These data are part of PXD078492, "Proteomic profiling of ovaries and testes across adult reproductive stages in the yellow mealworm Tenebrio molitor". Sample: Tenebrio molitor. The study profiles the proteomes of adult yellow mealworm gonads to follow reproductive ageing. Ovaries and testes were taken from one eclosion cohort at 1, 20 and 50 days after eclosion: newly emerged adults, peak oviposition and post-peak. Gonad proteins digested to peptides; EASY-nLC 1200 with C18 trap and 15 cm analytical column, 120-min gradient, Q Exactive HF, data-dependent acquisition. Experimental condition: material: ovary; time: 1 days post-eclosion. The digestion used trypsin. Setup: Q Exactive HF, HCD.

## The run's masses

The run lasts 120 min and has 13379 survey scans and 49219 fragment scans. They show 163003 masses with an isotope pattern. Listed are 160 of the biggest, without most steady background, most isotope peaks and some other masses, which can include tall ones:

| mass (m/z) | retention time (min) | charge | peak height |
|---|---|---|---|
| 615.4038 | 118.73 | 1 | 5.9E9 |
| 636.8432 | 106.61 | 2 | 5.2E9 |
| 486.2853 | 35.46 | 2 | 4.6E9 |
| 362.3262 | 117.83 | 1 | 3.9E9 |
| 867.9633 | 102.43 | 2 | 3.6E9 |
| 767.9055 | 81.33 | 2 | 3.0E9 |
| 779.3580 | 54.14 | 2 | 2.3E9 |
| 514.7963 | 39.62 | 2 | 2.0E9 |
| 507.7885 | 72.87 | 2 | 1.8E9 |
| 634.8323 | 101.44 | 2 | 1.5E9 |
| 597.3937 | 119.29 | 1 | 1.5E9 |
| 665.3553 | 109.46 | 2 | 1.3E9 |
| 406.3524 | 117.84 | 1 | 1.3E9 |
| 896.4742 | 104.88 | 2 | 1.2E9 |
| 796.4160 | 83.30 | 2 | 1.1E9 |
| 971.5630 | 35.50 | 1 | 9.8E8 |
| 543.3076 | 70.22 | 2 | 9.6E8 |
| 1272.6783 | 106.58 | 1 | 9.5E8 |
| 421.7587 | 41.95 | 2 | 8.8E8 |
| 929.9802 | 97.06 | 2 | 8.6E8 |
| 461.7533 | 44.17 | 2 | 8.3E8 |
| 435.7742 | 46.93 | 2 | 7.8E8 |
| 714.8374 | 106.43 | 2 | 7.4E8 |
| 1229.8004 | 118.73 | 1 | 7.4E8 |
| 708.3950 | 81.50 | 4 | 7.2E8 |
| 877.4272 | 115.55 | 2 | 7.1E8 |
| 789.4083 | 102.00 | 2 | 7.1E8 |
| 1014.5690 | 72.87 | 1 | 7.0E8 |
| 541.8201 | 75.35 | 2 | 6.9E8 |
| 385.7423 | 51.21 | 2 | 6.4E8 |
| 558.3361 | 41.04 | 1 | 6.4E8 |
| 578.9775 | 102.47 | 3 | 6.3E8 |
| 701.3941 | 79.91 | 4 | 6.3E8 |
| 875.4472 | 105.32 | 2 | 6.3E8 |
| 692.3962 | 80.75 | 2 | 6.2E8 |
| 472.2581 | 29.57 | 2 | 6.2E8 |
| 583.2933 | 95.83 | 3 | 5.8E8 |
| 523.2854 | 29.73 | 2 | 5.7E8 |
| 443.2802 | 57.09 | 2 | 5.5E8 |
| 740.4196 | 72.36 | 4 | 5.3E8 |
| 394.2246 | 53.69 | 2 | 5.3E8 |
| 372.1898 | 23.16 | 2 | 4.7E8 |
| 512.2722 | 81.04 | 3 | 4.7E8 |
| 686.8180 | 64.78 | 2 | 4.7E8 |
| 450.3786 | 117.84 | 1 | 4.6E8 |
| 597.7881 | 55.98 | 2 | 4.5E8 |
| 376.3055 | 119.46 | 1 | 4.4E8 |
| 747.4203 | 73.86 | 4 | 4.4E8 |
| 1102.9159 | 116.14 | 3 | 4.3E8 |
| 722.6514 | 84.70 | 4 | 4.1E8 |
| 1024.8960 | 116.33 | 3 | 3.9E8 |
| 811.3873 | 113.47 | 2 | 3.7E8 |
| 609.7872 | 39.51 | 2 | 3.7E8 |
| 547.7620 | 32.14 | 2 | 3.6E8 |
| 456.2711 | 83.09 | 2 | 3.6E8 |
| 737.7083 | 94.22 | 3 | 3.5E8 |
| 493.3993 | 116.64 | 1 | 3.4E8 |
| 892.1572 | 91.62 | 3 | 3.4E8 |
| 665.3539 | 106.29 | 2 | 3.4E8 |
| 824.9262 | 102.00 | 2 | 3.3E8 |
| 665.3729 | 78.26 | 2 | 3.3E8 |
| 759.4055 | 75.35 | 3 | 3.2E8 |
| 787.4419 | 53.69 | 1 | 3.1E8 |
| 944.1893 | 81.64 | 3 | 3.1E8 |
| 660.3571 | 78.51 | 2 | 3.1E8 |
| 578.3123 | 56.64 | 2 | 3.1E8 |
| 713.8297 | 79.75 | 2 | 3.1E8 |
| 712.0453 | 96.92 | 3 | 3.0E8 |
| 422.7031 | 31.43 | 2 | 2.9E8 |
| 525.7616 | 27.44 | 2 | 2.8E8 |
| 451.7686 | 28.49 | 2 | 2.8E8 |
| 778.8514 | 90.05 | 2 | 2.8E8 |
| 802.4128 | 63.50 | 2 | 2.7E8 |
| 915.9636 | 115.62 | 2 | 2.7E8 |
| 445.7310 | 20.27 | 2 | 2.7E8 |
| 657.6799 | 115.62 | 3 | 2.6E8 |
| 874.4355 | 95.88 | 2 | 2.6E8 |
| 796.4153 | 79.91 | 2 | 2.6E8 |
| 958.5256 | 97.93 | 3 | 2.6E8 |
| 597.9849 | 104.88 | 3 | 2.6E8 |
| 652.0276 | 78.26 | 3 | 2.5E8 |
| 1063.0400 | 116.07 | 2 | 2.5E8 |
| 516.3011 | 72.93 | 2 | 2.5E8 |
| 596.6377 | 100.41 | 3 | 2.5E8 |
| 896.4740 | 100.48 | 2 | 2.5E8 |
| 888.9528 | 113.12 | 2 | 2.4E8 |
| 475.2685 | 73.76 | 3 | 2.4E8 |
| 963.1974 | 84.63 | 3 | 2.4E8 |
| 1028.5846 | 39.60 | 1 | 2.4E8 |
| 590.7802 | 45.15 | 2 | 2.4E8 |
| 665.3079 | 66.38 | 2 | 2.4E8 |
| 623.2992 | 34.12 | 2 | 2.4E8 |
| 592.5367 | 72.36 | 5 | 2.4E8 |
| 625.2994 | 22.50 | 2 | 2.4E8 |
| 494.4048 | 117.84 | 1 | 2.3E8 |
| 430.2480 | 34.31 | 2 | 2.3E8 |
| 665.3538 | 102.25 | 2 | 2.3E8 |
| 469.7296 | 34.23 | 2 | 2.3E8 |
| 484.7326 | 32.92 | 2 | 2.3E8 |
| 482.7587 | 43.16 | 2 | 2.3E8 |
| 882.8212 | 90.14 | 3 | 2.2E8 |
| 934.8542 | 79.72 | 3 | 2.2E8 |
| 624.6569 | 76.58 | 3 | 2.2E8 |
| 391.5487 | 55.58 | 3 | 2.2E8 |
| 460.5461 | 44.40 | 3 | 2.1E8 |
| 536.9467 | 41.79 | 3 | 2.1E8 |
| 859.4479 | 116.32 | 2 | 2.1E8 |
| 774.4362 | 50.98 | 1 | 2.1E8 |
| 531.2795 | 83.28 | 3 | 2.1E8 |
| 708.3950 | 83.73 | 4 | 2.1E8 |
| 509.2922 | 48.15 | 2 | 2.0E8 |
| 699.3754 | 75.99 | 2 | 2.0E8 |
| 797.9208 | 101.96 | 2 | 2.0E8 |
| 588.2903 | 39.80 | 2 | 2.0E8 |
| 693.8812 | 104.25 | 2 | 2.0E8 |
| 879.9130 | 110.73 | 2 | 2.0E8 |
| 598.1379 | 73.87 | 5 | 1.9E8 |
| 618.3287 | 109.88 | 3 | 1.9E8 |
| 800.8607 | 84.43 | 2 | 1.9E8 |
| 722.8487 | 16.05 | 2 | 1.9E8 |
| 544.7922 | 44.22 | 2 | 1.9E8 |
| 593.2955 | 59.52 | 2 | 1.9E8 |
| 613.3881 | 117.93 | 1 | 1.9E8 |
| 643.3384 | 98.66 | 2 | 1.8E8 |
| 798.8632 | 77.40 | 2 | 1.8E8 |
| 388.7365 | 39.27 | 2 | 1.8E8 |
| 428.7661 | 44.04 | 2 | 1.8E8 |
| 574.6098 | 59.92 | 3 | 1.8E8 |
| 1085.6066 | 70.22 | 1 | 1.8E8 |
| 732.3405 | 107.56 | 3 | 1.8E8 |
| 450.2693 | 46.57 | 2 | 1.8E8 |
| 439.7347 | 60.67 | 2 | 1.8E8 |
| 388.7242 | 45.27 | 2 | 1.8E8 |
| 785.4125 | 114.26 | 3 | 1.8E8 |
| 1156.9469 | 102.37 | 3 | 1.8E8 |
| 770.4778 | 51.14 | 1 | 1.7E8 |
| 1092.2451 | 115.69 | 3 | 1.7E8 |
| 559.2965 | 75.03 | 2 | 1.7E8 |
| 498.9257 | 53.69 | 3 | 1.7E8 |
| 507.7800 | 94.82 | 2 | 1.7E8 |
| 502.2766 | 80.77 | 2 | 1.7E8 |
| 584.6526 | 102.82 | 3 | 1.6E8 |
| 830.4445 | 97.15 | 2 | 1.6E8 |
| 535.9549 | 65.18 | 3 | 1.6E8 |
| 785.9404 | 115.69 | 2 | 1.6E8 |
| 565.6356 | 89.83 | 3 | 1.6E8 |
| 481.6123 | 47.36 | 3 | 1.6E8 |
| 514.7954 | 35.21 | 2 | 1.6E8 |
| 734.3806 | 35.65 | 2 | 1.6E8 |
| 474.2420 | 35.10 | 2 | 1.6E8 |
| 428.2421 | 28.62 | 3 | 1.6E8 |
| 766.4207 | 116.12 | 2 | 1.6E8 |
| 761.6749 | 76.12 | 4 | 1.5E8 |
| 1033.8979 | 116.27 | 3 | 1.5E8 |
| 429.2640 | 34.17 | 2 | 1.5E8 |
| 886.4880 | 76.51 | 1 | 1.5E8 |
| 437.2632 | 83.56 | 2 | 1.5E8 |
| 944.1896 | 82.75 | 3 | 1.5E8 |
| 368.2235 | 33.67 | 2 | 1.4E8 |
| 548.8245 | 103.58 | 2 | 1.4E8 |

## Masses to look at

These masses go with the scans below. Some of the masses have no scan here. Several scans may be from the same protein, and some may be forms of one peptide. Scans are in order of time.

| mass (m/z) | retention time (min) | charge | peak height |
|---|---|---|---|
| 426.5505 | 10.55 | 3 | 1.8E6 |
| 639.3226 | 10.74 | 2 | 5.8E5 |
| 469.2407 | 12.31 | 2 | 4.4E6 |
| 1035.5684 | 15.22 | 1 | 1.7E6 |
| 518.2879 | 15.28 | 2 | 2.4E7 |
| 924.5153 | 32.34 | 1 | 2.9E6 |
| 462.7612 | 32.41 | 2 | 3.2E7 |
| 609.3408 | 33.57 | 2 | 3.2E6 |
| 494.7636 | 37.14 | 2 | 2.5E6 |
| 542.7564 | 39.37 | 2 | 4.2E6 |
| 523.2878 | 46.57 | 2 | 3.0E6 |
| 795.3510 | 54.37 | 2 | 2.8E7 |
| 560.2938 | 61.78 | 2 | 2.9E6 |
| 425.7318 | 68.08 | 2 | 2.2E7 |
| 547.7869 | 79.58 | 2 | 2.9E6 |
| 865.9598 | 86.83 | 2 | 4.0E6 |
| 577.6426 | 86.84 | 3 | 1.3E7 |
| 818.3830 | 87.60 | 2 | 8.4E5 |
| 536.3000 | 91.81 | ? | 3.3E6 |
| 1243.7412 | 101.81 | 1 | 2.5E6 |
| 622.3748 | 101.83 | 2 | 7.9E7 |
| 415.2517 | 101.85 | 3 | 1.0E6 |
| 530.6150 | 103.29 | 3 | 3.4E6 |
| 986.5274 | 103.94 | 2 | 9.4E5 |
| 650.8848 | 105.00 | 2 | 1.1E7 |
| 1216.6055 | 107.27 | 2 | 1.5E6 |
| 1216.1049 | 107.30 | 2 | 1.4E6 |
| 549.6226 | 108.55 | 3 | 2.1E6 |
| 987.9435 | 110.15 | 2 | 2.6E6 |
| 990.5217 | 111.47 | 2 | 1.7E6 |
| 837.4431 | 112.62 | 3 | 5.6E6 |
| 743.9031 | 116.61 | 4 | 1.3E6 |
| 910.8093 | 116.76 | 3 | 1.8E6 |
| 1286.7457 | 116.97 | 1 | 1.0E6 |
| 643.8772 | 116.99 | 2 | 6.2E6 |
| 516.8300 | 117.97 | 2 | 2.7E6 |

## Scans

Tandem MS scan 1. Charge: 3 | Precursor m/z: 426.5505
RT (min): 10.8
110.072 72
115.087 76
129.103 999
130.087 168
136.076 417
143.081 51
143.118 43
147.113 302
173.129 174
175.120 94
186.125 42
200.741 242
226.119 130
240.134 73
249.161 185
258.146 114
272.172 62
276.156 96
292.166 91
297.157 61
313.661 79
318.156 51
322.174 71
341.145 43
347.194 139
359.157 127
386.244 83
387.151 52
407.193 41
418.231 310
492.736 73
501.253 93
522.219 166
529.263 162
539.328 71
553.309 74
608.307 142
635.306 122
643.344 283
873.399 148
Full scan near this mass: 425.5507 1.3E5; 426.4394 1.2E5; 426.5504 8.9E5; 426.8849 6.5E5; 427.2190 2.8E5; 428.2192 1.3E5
First choice: LYKDDPQAAEK
Probability: 0.99
Other contenders: none in contention
Peak labels: y1 (147.113), y2 (276.156), y3 (347.194), y4 (418.231), y6 (643.344), y6^2 (322.174), y8 (873.399), y9^2 (501.253), b5 (635.306), b5^2 (318.156), y1-18 (129.103), y1-17 (130.087), y2-18 (258.146), y5-17 (529.263), y6-17^2 (313.661), a2 (249.161), internal-AA-28 (115.087), internal-AA (143.081), internal-PQ (226.119), internal-YK (292.166), internal-PQA (297.157), internal-DPQ (341.145), internal-KDD (359.157), internal-YKD (407.193), internal-YKDD (522.219), Imm-Y (136.076)

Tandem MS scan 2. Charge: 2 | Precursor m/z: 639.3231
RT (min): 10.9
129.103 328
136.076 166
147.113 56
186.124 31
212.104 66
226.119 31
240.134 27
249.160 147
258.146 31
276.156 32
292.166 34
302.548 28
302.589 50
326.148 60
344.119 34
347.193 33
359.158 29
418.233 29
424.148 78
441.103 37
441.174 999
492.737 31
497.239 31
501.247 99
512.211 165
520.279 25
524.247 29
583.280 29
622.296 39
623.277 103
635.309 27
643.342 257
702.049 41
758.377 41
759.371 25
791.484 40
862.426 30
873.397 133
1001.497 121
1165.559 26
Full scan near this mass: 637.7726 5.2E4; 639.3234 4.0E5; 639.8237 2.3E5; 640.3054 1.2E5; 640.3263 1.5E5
The same neutral mass as scan 1, in a different charge state and at about the same time. Shared peaks include scan 1's b5, y1, y2, y3, y4, y6, y8 and y9^2.
First choice: LYKDDPQAAEK
Probability: 0.99
Other contenders: none in contention
Peak labels: y1 (147.113), y2 (276.156), y3 (347.193), y4 (418.233), y6 (643.342), y7 (758.377), y8 (873.397), y9 (1001.497), y9^2 (501.247), b4 (520.279), b5 (635.309), y1-18 (129.103), y2-18 (258.146), b9-18^2 (492.737), a2 (249.160), internal-KDD (359.158), internal-PQAAE (497.239), Imm-Y (136.076)

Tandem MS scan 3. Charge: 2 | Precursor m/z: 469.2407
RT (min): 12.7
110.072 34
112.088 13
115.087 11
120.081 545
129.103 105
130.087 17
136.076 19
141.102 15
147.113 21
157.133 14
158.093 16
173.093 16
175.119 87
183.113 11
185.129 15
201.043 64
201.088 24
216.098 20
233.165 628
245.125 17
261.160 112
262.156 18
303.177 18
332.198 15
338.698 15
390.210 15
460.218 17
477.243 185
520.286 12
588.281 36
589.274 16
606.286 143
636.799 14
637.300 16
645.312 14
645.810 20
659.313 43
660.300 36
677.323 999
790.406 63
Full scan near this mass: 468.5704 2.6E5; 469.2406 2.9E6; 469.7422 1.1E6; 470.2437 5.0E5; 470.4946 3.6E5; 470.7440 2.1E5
First choice: FIAESQSR
Probability: 0.99
Other contenders: none in contention
Peak labels: y1 (175.119), y3 (390.210), y4 (477.243), y5 (606.286), y6 (677.323), y7 (790.406), b2 (261.160), b3 (332.198), y1-17 (158.093), y2-17 (245.125), y4-17 (460.218), y6-17 (660.300), a2 (233.165), internal-IA-28 (157.133), internal-AE-28 (173.093), internal-IA (185.129), internal-AE (201.088), internal-SQ (216.098), Imm-R-17 (112.088), Imm-F (120.081)

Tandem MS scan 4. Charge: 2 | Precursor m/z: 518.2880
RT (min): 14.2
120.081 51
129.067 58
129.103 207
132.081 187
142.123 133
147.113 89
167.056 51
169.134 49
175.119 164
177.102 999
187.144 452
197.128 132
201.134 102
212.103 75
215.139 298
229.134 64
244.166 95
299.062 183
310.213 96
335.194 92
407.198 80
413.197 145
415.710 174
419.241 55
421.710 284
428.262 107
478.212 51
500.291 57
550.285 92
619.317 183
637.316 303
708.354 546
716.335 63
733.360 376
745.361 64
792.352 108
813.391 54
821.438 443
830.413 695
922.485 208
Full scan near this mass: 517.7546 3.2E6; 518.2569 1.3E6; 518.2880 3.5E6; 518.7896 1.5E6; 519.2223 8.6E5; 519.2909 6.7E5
First choice: ITIASSQSTK
Probability: 0.99
Other contenders: none in contention
Peak labels: y1 (147.113), y3 (335.194), y5 (550.285), y6 (637.316), y7 (708.354), y8 (821.438), y9 (922.485), b2 (215.139), y1-18 (129.103), b2-18 (197.128), b3-18 (310.213), a2 (187.144)

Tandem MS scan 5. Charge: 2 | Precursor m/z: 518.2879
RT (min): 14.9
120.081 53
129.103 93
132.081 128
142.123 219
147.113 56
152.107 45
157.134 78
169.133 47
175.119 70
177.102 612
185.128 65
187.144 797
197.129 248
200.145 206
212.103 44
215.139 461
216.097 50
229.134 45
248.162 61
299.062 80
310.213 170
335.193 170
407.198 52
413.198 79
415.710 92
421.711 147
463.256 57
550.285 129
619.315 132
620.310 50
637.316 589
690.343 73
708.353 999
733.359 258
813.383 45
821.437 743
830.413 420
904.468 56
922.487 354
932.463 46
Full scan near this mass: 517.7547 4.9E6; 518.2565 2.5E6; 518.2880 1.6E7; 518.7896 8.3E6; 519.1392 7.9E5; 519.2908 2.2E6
The same precursor as scan 4. The peaks in common include that scan's b2, y1, y3, y5, y6, y7, y8 and y9.
First choice: ITIASSQSTK
Probability: 0.99
Other contenders: none in contention
Peak labels: y1 (147.113), y2 (248.162), y3 (335.193), y4 (463.256), y5 (550.285), y6 (637.316), y7 (708.353), y8 (821.437), y9 (922.487), b2 (215.139), y1-18 (129.103), y7-18 (690.343), y9-18 (904.468), b2-18 (197.129), b3-18 (310.213), a2 (187.144), internal-IA-28 (157.134), internal-IA (185.128), internal-SQ (216.097)

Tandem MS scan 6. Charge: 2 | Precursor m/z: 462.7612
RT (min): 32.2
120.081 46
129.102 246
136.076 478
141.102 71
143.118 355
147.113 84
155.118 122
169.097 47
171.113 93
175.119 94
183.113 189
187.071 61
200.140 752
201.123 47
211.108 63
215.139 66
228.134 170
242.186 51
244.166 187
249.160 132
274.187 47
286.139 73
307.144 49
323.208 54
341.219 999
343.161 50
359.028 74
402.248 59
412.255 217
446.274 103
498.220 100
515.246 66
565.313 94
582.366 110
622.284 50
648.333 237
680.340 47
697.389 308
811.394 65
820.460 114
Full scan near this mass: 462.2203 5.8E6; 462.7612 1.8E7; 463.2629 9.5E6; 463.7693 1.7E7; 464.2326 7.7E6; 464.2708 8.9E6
First choice: NLDAVAPPK
Probability: 0.99
Other contenders: none in contention
Peak labels: y1 (147.113), y2 (244.166), y3 (341.219), y4 (412.255), y6 (582.366), y7 (697.389), b2 (228.134), b3 (343.161), y1-18 (129.102), y3-18 (323.208), b2-17 (211.108), a2 (200.140), internal-AP-28 (141.102), internal-AV-28 (143.118), internal-AP (169.097), internal-AV (171.113), internal-DA (187.071), internal-DAV (286.139)

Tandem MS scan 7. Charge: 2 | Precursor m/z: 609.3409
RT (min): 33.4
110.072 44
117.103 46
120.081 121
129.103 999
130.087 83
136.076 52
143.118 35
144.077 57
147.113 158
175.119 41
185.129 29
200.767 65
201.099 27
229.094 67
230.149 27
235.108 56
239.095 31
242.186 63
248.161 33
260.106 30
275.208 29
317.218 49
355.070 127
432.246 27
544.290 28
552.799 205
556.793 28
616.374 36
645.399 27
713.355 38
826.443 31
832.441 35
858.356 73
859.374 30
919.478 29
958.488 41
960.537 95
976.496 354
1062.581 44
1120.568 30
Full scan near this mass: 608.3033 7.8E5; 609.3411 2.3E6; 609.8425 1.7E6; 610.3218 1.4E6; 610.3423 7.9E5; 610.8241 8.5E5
First choice: IKGSTDIADAVK
Probability: 0.99
Other contenders: none in contention
Peak labels: y1 (147.113), y3 (317.218), y4 (432.246), y8 (832.441), y9 (919.478), y10 (976.496), y11^2 (552.799), b2 (242.186), y1-18 (129.103), y1-17 (130.087), y10-18 (958.488), y11-17^2 (544.290)

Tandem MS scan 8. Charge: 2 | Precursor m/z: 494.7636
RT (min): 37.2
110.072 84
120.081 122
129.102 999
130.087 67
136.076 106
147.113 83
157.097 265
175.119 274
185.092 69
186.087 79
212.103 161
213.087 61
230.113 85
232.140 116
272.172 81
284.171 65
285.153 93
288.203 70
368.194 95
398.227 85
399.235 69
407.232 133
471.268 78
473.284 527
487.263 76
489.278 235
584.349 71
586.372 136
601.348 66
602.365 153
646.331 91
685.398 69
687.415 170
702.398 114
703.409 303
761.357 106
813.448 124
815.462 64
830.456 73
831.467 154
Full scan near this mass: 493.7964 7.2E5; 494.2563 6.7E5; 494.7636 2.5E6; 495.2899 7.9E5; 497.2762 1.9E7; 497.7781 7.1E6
First choice: KVDWLDGR
Probability: 0.90
Other contenders: none in contention
Peak labels: y1 (175.119), y2 (232.140), y5 (646.331), y6 (761.357)

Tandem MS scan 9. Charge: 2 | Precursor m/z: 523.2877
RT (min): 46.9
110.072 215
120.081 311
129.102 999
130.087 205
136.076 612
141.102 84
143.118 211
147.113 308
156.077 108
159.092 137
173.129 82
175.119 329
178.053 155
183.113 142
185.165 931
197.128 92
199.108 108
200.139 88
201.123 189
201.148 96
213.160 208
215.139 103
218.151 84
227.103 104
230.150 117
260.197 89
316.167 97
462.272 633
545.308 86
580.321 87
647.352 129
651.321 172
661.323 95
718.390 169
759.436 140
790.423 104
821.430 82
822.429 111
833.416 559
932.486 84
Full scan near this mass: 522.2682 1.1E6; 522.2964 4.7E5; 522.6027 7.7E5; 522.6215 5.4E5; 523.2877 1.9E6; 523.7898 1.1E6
First choice: LVDAGQPFAK
Probability: 0.99
Other contenders: none in contention
Peak labels: y1 (147.113), y2 (218.151), y4 (462.272), y6 (647.352), y7 (718.390), y8 (833.416), y9 (932.486), b2 (213.160), y1-18 (129.102), y1-17 (130.087), y2-18 (200.139), y2-17 (201.123), a2 (185.165), internal-PFA (316.167), Imm-F (120.081)

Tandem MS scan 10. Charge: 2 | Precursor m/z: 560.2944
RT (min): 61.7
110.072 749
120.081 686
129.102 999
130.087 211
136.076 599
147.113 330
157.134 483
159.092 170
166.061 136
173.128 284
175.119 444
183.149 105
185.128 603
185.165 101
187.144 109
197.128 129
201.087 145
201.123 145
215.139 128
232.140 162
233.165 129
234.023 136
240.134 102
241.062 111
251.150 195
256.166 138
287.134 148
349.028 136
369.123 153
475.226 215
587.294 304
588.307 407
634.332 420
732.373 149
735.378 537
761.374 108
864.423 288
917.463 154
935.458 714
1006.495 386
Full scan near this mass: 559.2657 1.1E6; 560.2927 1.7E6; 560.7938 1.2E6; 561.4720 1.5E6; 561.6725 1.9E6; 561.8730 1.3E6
First choice: IAAEFLNEGR
Probability: 0.99
Other contenders: none in contention
Peak labels: y1 (175.119), y2 (232.140), y4 (475.226), y5 (588.307), y6 (735.378), y7 (864.423), y8 (935.458), y9 (1006.495), b2 (185.128), b3 (256.166), a2 (157.134), internal-AE (201.087), Imm-F (120.081)

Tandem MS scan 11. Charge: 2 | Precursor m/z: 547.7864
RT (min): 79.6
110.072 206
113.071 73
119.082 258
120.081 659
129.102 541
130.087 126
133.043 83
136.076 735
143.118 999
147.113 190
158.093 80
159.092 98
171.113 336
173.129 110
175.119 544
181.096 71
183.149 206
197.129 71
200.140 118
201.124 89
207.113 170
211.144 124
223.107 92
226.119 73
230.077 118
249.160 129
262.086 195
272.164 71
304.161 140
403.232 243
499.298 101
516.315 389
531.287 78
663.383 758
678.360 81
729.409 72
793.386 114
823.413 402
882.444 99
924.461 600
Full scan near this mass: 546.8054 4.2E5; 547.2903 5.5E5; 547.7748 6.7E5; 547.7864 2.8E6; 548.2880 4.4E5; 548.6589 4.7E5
First choice: GITC(+57.02)FIVER
Probability: 0.95
Other contenders: none in contention
Peak labels: y1 (175.119), y2 (304.161), y3 (403.232), y4 (516.315), y5 (663.383), y6 (823.413), y7 (924.461), b2 (171.113), b3 (272.164), y1-17 (158.093), a2 (143.118), internal-TC(+57.02) (262.086), Imm-F (120.081), Imm-C(cam) (133.043)

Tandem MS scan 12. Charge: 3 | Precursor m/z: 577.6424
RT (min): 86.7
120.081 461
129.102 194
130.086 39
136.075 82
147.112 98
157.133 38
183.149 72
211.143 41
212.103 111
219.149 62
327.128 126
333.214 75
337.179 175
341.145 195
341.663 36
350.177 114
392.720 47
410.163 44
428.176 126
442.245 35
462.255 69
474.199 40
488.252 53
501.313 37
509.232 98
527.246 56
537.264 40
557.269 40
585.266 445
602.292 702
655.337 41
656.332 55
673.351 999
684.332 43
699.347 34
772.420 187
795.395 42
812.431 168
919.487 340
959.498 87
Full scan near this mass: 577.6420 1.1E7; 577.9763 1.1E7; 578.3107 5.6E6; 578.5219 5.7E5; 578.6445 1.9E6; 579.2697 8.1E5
First choice: KFPDNPLFVPNESVK
Probability: 0.99
Other contenders: none in contention
Peak labels: y1 (147.112), y3 (333.214), y4 (462.255), y6 (673.351), y6^2 (337.179), y7 (772.420), y8 (919.487), b4 (488.252), b5 (602.292), b6 (699.347), b6^2 (350.177), b7 (812.431), b8 (959.498), y1-18 (129.102), y1-17 (130.086), y6-18 (655.337), b5-17 (585.266), b6-17^2 (341.663), b7-17 (795.395), internal-PL-28 (183.149), internal-PL (211.143), internal-NP (212.103), internal-PDN (327.128), internal-PNE (341.145), internal-PNES (428.176), internal-FPDN (474.199), internal-PNESV (527.246), internal-PDNPL (537.264), internal-PDNPLF (684.332), Imm-F (120.081)

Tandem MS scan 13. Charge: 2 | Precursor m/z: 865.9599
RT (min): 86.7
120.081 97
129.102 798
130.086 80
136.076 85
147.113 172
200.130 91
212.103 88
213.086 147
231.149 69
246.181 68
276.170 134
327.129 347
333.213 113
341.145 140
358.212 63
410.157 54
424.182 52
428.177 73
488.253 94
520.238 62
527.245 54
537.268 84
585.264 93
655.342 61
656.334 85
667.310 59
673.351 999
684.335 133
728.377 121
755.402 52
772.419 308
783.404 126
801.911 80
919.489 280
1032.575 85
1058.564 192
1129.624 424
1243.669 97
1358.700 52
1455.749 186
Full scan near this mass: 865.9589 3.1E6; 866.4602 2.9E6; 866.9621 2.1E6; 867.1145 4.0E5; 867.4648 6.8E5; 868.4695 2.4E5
Same neutral mass as scan 12, in a different charge state and at about the same time. Shared peaks include that scan's b4, y1, y3, y6, y7 and y8.
First choice: KFPDNPLFVPNESVK
Probability: 0.99
Other contenders: none in contention
Peak labels: y1 (147.113), y2 (246.181), y3 (333.213), y6 (673.351), y7 (772.419), y8 (919.489), y9 (1032.575), y10 (1129.624), y11 (1243.669), y12 (1358.700), y13 (1455.749), y13^2 (728.377), y14^2 (801.911), b2 (276.170), b4 (488.253), b9 (1058.564), y1-18 (129.102), y1-17 (130.086), y6-18 (655.342), b5-17 (585.264), internal-NP (212.103), internal-PD (213.086), internal-PDN (327.129), internal-PNE (341.145), internal-PLF (358.212), internal-PDNP (424.182), internal-PNES (428.177), internal-PNESV (527.245), internal-PDNPL (537.268), internal-PDNPLF (684.335), Imm-F (120.081)

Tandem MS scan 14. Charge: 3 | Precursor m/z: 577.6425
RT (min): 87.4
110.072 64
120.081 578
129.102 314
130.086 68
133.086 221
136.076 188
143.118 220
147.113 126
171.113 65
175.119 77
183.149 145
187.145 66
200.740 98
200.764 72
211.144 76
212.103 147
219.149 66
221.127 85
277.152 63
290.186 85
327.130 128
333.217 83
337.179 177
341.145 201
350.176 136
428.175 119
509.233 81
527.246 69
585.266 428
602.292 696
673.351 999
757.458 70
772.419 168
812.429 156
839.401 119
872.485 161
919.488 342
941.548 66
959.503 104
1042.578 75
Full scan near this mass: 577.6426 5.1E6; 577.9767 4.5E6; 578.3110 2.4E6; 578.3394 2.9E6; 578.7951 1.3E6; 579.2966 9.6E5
The same precursor as scan 12. Shared peaks include that scan's b7, b8, y1, y3, y6, y6^2, y7 and y8.
First choice: KFPDNPLFVPNESVK
Probability: 0.99
Other contenders: none in contention
Peak labels: y1 (147.113), y3 (333.217), y6 (673.351), y6^2 (337.179), y7 (772.419), y8 (919.488), b5 (602.292), b6^2 (350.176), b7 (812.429), b8 (959.503), y1-18 (129.102), y1-17 (130.086), b5-17 (585.266), internal-PL-28 (183.149), internal-PL (211.144), internal-NP (212.103), internal-PDN (327.130), internal-PNE (341.145), internal-PNES (428.175), internal-PNESV (527.246), Imm-F (120.081)

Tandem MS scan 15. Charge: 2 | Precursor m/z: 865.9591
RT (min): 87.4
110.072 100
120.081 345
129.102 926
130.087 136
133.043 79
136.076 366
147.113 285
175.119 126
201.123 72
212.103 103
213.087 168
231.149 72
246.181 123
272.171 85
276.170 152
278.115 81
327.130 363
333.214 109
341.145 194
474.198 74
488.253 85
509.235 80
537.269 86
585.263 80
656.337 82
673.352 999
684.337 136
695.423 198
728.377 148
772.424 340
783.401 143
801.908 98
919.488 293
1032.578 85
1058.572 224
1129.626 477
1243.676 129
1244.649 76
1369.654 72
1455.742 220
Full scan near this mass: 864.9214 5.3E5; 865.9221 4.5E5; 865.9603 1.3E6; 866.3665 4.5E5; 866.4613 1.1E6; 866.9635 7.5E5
Same precursor as scan 13. Shared peaks include scan 13's y7, y8, y9, y10, y11, y13, y13^2 and y14^2.
First choice: KFPDNPLFVPNESVK
Probability: 0.99
Other contenders: none in contention
Peak labels: y1 (147.113), y2 (246.181), y3 (333.214), y6 (673.352), y7 (772.424), y8 (919.488), y9 (1032.578), y10 (1129.626), y11 (1243.676), y13 (1455.742), y13^2 (728.377), y14^2 (801.908), b2 (276.170), b4 (488.253), b9 (1058.572), y1-18 (129.102), y1-17 (130.087), b5-17 (585.263), internal-NP (212.103), internal-PD (213.087), internal-PDN (327.130), internal-PNE (341.145), internal-FPDN (474.198), internal-PDNPL (537.269), internal-PDNPLF (684.337), Imm-F (120.081)

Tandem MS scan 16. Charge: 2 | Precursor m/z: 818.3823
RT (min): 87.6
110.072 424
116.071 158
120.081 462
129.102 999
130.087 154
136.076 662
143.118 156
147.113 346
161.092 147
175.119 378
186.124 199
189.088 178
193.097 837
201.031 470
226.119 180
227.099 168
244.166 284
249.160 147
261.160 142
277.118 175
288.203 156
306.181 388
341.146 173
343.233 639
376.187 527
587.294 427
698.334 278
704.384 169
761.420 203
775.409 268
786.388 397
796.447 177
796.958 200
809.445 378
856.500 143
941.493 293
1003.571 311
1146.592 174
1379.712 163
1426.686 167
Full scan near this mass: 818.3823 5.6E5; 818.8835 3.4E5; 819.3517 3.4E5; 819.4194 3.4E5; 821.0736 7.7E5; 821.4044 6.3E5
First choice: STGDEDDVIEDVTLK
Probability: 0.90
Other contenders: none in contention
Peak labels: y1 (147.113), y6 (704.384), y10 (1146.592), b2 (189.088), y1-18 (129.102), y1-17 (130.087), y3-18 (343.233), a2 (161.092)

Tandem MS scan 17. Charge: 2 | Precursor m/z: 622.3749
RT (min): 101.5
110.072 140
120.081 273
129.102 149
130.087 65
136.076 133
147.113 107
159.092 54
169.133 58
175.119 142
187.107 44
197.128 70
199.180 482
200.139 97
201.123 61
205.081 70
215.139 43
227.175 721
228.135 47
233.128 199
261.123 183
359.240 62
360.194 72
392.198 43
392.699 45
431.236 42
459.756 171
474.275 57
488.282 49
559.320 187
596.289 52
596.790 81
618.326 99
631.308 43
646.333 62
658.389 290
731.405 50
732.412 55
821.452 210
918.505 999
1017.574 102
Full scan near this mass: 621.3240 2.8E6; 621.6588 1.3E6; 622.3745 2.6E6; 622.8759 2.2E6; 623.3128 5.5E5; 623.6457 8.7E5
First choice: LLVPYVAEAIR
Probability: 0.99
Other contenders: none in contention
Peak labels: y1 (175.119), y3 (359.240), y4 (488.282), y5 (559.320), y6 (658.389), y7 (821.452), y8 (918.505), y8^2 (459.756), y9 (1017.574), b2 (227.175), a2 (199.180), internal-VP-28 (169.133), internal-VP (197.128), internal-PY-28 (233.128), internal-PY (261.123), internal-VPY (360.194), internal-PYVAEA (631.308), Imm-Y (136.076)

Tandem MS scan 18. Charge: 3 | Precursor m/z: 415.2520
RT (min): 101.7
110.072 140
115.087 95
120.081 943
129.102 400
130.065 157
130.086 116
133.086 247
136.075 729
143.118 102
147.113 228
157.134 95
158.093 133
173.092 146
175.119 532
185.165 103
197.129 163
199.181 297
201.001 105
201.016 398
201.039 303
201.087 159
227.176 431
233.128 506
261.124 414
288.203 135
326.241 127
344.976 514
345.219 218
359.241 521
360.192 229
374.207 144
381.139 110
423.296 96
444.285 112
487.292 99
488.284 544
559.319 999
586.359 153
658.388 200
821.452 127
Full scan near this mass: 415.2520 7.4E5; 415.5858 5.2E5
Same neutral mass as scan 17, in a different charge state and at about the same time. Shared peaks include scan 17's b2, y1, y3, y4, y5, y6 and y7.
First choice: LLVPYVAEAIR
Probability: 0.99
Other contenders: none in contention
Peak labels: y1 (175.119), y2 (288.203), y3 (359.241), y4 (488.284), y5 (559.319), y6 (658.388), y7 (821.452), b2 (227.176), b3 (326.241), b4 (423.296), b5 (586.359), y1-17 (158.093), a2 (199.181), internal-AE-28 (173.092), internal-VP (197.129), internal-AE (201.087), internal-PY-28 (233.128), internal-PY (261.124), internal-VPY (360.192), Imm-Y (136.075)

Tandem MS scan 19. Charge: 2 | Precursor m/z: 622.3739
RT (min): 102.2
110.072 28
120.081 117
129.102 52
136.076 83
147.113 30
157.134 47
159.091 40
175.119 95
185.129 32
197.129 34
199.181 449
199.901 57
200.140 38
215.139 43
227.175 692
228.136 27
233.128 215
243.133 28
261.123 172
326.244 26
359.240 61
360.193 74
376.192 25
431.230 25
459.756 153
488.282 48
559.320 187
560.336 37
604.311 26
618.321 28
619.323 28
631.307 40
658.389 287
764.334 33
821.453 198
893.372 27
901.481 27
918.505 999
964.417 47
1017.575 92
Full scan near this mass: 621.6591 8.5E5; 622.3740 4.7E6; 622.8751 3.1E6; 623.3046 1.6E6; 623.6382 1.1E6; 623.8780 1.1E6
The same neutral mass as scan 18, in a different charge state and at about the same time. Recurring here: scan 18's b2, b3, y1, y3, y4, y5, y6 and y7.
First choice: LLVPYVAEAIR
Probability: 0.99
Other contenders: none in contention
Peak labels: y1 (175.119), y3 (359.240), y4 (488.282), y5 (559.320), y6 (658.389), y7 (821.453), y8 (918.505), y8^2 (459.756), y9 (1017.575), b2 (227.175), b3 (326.244), y8-17 (901.481), a2 (199.181), internal-AI-28 (157.134), internal-AI (185.129), internal-VP (197.129), internal-PY-28 (233.128), internal-PY (261.123), internal-VPY (360.193), internal-PYVA (431.230), internal-PYVAEA (631.307), Imm-Y (136.076)

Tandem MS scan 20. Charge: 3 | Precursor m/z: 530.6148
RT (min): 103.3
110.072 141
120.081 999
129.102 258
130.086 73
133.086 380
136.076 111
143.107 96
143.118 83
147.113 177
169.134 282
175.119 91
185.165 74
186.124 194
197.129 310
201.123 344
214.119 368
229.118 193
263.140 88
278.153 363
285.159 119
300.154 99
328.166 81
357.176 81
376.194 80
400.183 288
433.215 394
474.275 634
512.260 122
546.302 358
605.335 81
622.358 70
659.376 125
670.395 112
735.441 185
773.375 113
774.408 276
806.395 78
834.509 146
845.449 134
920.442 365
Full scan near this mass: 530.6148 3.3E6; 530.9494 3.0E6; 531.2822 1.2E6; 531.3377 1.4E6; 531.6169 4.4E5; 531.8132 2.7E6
First choice: FGGLHFFNPVPVMK
Probability: 0.90
Other contenders: none in contention
Peak labels: y1 (147.113), y2 (278.153), y4 (474.275), y6 (670.395), b5 (512.260), b7 (806.395), b8 (920.442), y1-18 (129.102), y1-17 (130.086), Imm-H (110.072), Imm-F (120.081)

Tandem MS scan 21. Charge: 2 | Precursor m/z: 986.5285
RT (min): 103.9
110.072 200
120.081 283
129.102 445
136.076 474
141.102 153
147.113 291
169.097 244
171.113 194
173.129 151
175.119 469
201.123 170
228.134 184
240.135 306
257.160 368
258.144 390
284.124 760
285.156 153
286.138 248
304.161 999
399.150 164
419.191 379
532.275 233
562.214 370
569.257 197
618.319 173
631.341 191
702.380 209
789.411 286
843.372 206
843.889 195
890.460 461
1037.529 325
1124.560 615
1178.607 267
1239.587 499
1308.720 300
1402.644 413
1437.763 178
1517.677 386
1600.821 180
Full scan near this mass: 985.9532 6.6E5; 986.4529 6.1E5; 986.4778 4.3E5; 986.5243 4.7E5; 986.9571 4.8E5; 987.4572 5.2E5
First choice: IGSIYEGTYNIQLSTIAK picked at isotope +1
Probability: 0.90
Other contenders: none in contention
Peak labels: y1 (147.113), y12 (1308.720), y13 (1437.763), y14 (1600.821), b2 (171.113), b3 (258.144), y1-18 (129.102), y2-17 (201.123), b3-18 (240.135), Imm-Y (136.076)

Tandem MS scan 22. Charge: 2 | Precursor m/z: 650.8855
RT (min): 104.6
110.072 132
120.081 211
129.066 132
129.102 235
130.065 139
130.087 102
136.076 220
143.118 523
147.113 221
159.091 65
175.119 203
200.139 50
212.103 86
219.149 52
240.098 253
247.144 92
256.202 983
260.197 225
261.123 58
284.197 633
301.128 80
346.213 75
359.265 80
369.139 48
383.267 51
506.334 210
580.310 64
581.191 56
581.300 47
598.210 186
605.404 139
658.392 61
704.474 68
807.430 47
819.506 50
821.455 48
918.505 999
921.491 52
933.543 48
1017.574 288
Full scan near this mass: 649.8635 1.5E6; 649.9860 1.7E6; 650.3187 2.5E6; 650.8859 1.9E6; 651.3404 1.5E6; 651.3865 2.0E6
Relative to scan 17, this peptide measures about 57.02 Da heavier. Shared peaks include that scan's y1, y6, y7, y8 and y9. Moved by the same mass: that scan's b2 to 284.197.
First choice: (+57.02)-LLVPYVAEAIR
Probability: 0.60
Other contenders: other 0.40
Peak labels: y1 (175.119), y6 (658.392), y7 (821.455), y8 (918.505), y9 (1017.574), b2 (284.197), b3 (383.267), a1 (143.118), a2 (256.202), internal-PY (261.123), Imm-Y (136.076)

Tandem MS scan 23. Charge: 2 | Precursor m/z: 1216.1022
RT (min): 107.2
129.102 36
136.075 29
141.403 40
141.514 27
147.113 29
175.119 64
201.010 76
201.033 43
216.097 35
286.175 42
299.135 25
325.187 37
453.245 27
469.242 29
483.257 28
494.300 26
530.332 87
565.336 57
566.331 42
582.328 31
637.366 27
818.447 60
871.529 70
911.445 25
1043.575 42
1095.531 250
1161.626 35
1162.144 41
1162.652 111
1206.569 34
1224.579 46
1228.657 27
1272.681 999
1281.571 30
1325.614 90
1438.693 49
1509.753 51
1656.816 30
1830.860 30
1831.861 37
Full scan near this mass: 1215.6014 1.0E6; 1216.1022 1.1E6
First choice: LATNTVSSFALTEPSSGSDAFSLK picked at isotope +1
Probability: 0.99
Other contenders: none in contention
Peak labels: y1 (147.113), y4 (494.300), y5 (565.336), y9 (911.445), y11 (1095.531), y12 (1224.579), y13 (1325.614), y14 (1438.693), y15 (1509.753), y16 (1656.816), y18 (1830.860), b3 (286.175), y1-18 (129.102), y12-18 (1206.569), b5-18 (483.257), b6-18 (582.328), y18 M+1 (1831.861)

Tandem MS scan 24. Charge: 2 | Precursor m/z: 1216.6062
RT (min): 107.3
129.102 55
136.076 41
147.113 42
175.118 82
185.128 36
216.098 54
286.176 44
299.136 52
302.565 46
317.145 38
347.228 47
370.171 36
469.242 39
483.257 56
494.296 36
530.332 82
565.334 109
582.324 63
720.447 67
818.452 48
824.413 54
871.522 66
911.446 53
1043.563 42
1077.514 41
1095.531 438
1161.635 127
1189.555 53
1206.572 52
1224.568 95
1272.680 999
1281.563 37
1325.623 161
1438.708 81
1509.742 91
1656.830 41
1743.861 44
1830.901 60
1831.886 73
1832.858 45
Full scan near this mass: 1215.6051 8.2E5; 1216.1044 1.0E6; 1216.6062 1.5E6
First choice: LATNTVSSFALTEPSSGSDAFSLK picked at isotope +2
Probability: 0.99
Other contenders: none in contention
Peak labels: y1 (147.113), y3 (347.228), y4 (494.296), y5 (565.334), y8 (824.413), y9 (911.446), y11 (1095.531), y12 (1224.568), y13 (1325.623), y14 (1438.708), y15 (1509.742), b2 (185.128), b3 (286.176), y1-18 (129.102), y11-18 (1077.514), y12-18 (1206.572), b5-18 (483.257), b6-18 (582.324), internal-TN (216.098), internal-TNT-18 (299.136), internal-TNT (317.145)

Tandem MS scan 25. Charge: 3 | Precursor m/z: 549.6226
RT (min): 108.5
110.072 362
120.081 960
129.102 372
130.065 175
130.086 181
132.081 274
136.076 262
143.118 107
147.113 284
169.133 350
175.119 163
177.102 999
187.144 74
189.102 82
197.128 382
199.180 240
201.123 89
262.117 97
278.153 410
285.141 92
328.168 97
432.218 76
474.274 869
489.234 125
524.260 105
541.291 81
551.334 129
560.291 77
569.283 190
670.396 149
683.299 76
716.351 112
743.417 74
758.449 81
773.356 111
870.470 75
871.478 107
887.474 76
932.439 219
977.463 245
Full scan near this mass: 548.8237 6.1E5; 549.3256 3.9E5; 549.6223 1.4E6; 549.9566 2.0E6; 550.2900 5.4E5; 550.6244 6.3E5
Against scan 20, this peptide measures about 57.02 Da heavier. The peaks in common include scan 20's y1, y2, y4 and y6. Moved by the same mass: scan 20's b5 to 569.283, b8 to 977.463.
First choice: (+57.02)-FGGLHFFNPVPVMK
Probability: 0.60
Other contenders: FGGLH(+57.02)FFNPVPVMK 0.10; other 0.30
The site of the modification is ambiguous.
Peak labels (best match): y1 (147.113), y2 (278.153), y4 (474.274), y6 (670.396), b2 (262.117), b5 (569.283), b5^2 (285.141), b6 (716.351), b8 (977.463), b8^2 (489.234), y1-18 (129.102), y1-17 (130.086), a1 (177.102), a5 (541.291), internal-PV-28 (169.133), internal-PV (197.128), internal-PVM (328.168), Imm-H (110.072), Imm-F (120.081)

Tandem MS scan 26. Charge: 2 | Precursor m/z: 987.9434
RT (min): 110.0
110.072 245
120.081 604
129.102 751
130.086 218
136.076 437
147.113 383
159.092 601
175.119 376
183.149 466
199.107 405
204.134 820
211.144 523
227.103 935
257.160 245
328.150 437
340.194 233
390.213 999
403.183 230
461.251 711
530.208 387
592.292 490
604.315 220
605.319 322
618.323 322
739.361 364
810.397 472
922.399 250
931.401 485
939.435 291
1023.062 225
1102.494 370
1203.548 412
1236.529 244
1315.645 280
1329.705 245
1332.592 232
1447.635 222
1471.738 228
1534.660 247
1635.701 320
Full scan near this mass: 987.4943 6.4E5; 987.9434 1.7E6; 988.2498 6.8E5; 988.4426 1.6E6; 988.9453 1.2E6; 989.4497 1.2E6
First choice: IPETSDETYEAFMAWGK
Probability: 0.99
Other contenders: none in contention
Peak labels: y1 (147.113), y2 (204.134), y3 (390.213), y4 (461.251), y5 (592.292), y6 (739.361), y7 (810.397), y8 (939.435), y9 (1102.494), y10 (1203.548), y11 (1332.592), y13 (1534.660), y14 (1635.701), y16^2 (931.401), b2 (211.144), b11 (1236.529), y1-18 (129.102), y1-17 (130.086), a2 (183.149), internal-PE-28 (199.107), internal-PE (227.103), internal-PET (328.150), internal-PETSD (530.208), Imm-F (120.081), Imm-Y (136.076), Imm-W (159.092)

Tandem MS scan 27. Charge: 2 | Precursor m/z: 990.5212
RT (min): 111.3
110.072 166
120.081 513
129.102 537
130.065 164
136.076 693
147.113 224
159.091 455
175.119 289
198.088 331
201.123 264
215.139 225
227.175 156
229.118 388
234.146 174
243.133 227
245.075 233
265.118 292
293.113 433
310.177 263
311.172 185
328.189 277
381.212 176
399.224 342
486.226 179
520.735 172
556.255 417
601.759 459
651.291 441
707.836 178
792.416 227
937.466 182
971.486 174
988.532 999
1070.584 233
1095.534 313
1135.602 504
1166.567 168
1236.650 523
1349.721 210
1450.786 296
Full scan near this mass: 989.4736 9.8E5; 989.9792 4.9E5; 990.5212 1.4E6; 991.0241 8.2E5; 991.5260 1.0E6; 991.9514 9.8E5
First choice: EVVAMTLTFPVNSETLTK
Probability: 0.99
Other contenders: none in contention
Peak labels: y1 (147.113), y7 (792.416), y9 (988.532), y10 (1135.602), y11 (1236.650), y12 (1349.721), y13 (1450.786), b2 (229.118), b3 (328.189), b4 (399.224), y1-18 (129.102), b3-18 (310.177), b4-18 (381.212), a2 (201.123), internal-TL (215.139), internal-PVN (311.172), Imm-F (120.081)

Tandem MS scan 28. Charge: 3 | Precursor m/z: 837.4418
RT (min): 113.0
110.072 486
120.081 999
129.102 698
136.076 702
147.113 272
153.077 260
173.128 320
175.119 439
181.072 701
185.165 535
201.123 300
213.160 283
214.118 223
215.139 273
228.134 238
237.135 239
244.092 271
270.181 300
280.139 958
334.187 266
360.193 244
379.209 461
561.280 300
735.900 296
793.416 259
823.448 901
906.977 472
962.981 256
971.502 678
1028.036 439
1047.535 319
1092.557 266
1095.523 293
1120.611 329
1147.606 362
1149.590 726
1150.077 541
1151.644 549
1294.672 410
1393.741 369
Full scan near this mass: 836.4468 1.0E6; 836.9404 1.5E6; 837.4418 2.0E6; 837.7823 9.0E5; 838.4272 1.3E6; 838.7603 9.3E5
First choice: VLNELENIDDDLERENIVIVR
Probability: 0.90
Other contenders: none in contention
Peak labels: y1 (175.119), y12^2 (735.900), y13^2 (793.416), y15^2 (906.977), y16^2 (971.502), y17^2 (1028.036), y18^2 (1092.557), y19^2 (1149.590), b2 (213.160), y16-17^2 (962.981), a2 (185.165)

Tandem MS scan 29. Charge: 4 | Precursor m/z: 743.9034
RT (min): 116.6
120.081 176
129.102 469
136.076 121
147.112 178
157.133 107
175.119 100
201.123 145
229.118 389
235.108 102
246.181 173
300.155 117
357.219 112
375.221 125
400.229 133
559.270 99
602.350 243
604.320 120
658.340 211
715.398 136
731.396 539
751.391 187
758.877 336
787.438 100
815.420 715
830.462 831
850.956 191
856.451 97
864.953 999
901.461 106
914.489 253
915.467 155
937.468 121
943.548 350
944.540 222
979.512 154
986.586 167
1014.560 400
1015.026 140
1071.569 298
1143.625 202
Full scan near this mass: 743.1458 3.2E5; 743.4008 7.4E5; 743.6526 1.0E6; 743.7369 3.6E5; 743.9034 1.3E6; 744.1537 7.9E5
First choice: IKGSTDIADAVKDSDLVVEAIVENLEVK picked at isotope +2
Probability: 0.99
Other contenders: none in contention
Peak labels: y1 (147.112), y2 (246.181), y3 (375.221), y5 (602.350), y6 (731.396), y7 (830.462), y8 (943.548), y10 (1143.625), b7 (715.398), b9 (901.461), b11 (1071.569), b15^2 (758.877), b16^2 (815.420), b17^2 (864.953), b18^2 (914.489), y1-18 (129.102), internal-DI-28 (201.123), internal-DI (229.118), internal-DIA (300.155)

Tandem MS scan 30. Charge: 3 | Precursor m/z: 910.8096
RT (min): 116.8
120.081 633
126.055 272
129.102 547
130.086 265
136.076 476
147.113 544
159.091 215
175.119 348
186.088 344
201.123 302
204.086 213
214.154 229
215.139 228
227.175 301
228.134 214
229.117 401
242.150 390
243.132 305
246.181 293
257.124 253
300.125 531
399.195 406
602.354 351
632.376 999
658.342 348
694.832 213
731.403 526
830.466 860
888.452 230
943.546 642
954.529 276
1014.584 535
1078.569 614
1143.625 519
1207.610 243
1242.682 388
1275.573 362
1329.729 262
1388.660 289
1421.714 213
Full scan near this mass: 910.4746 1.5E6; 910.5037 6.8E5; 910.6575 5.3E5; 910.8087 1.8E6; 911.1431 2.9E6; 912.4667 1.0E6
First choice: GSTDIADAVKDSDLVVEAIVENLEVK picked at isotope +1
Probability: 0.90
Other contenders: none in contention
Peak labels: y1 (147.113), y2 (246.181), y5 (602.354), y6 (731.403), y7 (830.466), y8 (943.546), y9 (1014.584), y10 (1143.625), y11 (1242.682), b13 (1275.573), b14 (1388.660), b14^2 (694.832), y1-18 (129.102), y1-17 (130.086)

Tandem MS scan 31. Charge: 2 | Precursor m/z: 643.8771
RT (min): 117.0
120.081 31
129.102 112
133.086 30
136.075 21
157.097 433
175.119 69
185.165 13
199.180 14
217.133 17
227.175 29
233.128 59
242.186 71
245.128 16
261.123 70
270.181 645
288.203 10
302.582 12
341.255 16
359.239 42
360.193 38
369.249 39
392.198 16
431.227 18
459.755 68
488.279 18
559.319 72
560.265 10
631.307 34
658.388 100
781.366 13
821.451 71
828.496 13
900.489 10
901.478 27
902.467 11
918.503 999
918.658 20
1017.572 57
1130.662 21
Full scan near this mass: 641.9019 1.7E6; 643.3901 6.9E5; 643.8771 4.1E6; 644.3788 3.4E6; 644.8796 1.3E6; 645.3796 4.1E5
Against scan 17, the neutral mass is about 43.00 Da heavier. Recurring here: that scan's y3, y4, y5, y6, y7, y8, y8^2 and y9. Moved by the same mass: scan 17's b2 to 270.181.
First choice: (+43.01)-LLVPYVAEAIR
Probability: 0.90
Other contenders: none in contention
Peak labels: y1 (175.119), y2 (288.203), y3 (359.239), y4 (488.279), y5 (559.319), y6 (658.388), y7 (821.451), y8 (918.503), y8^2 (459.755), y9 (1017.572), y10 (1130.662), b1 (157.097), b2 (270.181), b3 (369.249), y8-18 (900.489), y8-17 (901.478), a1 (129.102), a2 (242.186), a3 (341.255), internal-PY-28 (233.128), internal-PY (261.123), internal-VPY (360.193), internal-PYVA (431.227), internal-PYVAEA (631.307), Imm-Y (136.075)

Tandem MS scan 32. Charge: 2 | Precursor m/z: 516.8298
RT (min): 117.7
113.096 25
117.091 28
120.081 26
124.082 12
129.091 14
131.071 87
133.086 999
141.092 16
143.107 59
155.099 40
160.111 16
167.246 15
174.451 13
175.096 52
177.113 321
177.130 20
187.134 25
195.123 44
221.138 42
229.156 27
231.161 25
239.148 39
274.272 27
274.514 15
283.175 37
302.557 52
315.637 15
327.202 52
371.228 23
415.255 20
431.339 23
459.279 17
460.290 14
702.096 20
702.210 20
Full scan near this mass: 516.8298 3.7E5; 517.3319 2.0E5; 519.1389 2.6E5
First choice: unassigned

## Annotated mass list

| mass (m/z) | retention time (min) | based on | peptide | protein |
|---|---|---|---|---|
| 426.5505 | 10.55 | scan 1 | LYKDDPQAAEK | 3-hydroxyacyl-CoA dehydrogenase (A0A8J6LDV3) |
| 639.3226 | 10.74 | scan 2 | LYKDDPQAAEK | 3-hydroxyacyl-CoA dehydrogenase (A0A8J6LDV3) |
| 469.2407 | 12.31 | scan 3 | FIAESQSR | 3-hydroxyacyl-CoA dehydrogenase (A0A8J6LDV3) |
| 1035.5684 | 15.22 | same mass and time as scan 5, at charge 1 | ITIASSQSTK | Uncharacterized protein (A0A8J6LJ25) |
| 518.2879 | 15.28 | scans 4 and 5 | ITIASSQSTK | Uncharacterized protein (A0A8J6LJ25) |
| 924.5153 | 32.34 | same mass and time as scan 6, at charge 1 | NLDAVAPPK | 3-hydroxyacyl-CoA dehydrogenase (A0A8J6LDV3) |
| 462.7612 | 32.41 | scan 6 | NLDAVAPPK | 3-hydroxyacyl-CoA dehydrogenase (A0A8J6LDV3) |
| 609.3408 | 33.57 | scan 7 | IKGSTDIADAVK | 3-hydroxyacyl-CoA dehydrogenase (A0A8J6LDV3) |
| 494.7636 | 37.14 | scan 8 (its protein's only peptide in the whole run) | KVDWLDGR | Cysteine protease (A0A8J6LP80) (rests on one peptide) |
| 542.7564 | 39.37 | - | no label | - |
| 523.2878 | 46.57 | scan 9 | LVDAGQPFAK | Short/branched chain specific acyl-CoA dehydrogenase, mitochondrial (A0A8J6HBH8) |
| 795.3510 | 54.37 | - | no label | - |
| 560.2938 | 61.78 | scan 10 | IAAEFLNEGR | Short/branched chain specific acyl-CoA dehydrogenase, mitochondrial (A0A8J6HBH8) |
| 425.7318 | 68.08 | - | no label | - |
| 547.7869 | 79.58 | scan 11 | GITC(+57.02)FIVER | Short/branched chain specific acyl-CoA dehydrogenase, mitochondrial (A0A8J6HBH8) |
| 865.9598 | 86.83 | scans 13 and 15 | KFPDNPLFVPNESVK | 3-hydroxyacyl-CoA dehydrogenase (A0A8J6LDV3) |
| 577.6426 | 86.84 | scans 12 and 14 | KFPDNPLFVPNESVK | 3-hydroxyacyl-CoA dehydrogenase (A0A8J6LDV3) |
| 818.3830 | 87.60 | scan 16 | STGDEDDVIEDVTLK | Thioredoxin domain-containing protein (A0A8J6HQD5) |
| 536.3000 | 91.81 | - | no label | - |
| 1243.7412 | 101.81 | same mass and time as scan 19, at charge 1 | LLVPYVAEAIR | 3-hydroxyacyl-CoA dehydrogenase (A0A8J6LDV3) |
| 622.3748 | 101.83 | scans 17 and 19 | LLVPYVAEAIR | 3-hydroxyacyl-CoA dehydrogenase (A0A8J6LDV3) |
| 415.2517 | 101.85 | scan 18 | LLVPYVAEAIR | 3-hydroxyacyl-CoA dehydrogenase (A0A8J6LDV3) |
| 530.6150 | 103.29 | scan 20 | FGGLHFFNPVPVMK | 3-hydroxyacyl-CoA dehydrogenase (A0A8J6LDV3) |
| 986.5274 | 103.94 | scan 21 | IGSIYEGTYNIQLSTIAK picked at isotope +1 | Short/branched chain specific acyl-CoA dehydrogenase, mitochondrial (A0A8J6HBH8) |
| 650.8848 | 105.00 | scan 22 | (+57.02)-LLVPYVAEAIR (uncertain) | 3-hydroxyacyl-CoA dehydrogenase (A0A8J6LDV3), if the peptide is right |
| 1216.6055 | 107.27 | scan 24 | LATNTVSSFALTEPSSGSDAFSLK picked at isotope +2 | Short/branched chain specific acyl-CoA dehydrogenase, mitochondrial (A0A8J6HBH8) |
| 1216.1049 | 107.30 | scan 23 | LATNTVSSFALTEPSSGSDAFSLK picked at isotope +1 | Short/branched chain specific acyl-CoA dehydrogenase, mitochondrial (A0A8J6HBH8) |
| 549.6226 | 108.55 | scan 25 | (+57.02)-FGGLHFFNPVPVMK (uncertain) | 3-hydroxyacyl-CoA dehydrogenase (A0A8J6LDV3), if the peptide is right |
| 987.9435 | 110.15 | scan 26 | IPETSDETYEAFMAWGK | 3-hydroxyacyl-CoA dehydrogenase (A0A8J6LDV3) |
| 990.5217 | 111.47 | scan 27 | EVVAMTLTFPVNSETLTK | Uncharacterized protein (A0A8J6LJ25) |
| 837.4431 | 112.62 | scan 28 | VLNELENIDDDLERENIVIVR | Thioredoxin domain-containing protein (A0A8J6HQD5) |
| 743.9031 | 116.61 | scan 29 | IKGSTDIADAVKDSDLVVEAIVENLEVK picked at isotope +2 | 3-hydroxyacyl-CoA dehydrogenase (A0A8J6LDV3) |
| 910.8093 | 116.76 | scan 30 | GSTDIADAVKDSDLVVEAIVENLEVK picked at isotope +1 | 3-hydroxyacyl-CoA dehydrogenase (A0A8J6LDV3) |
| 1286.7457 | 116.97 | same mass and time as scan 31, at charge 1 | (+43.01)-LLVPYVAEAIR | 3-hydroxyacyl-CoA dehydrogenase (A0A8J6LDV3) |
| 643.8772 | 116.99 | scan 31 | (+43.01)-LLVPYVAEAIR | 3-hydroxyacyl-CoA dehydrogenase (A0A8J6LDV3) |
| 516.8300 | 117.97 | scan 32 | no label | - |

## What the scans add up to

- Scans 1, 2, 3, 6, 7, 12, 13, 14, 15, 17, 18, 19, 20, 26, 29, 30 and 31: 10 peptides of 3-hydroxyacyl-CoA dehydrogenase (GEV33_005466, A0A8J6LDV3). These scans cover residues 75-121, 127-135, 160-173, 180-196, 216-226 and 274-288 of its 309 residues. Scans 22 and 25 may belong here too.
- Scans 4, 5 and 27: 2 peptides of Uncharacterized protein (GEV33_002164, A0A8J6LJ25). These scans cover residues 76-93 and 113-122 of its 138 residues.
- Scans 9, 10, 11, 21, 23 and 24: 5 peptides of Short/branched chain specific acyl-CoA dehydrogenase, mitochondrial (GEV33_007021, A0A8J6HBH8). These scans cover residues 157-180, 222-230, 276-285, 347-356 and 400-417 of its 425 residues.
- Scans 16 and 28: 2 peptides of Thioredoxin domain-containing protein (GEV33_003083, A0A8J6HQD5). These scans cover residues 289-303 and 645-665 of its 1984 residues.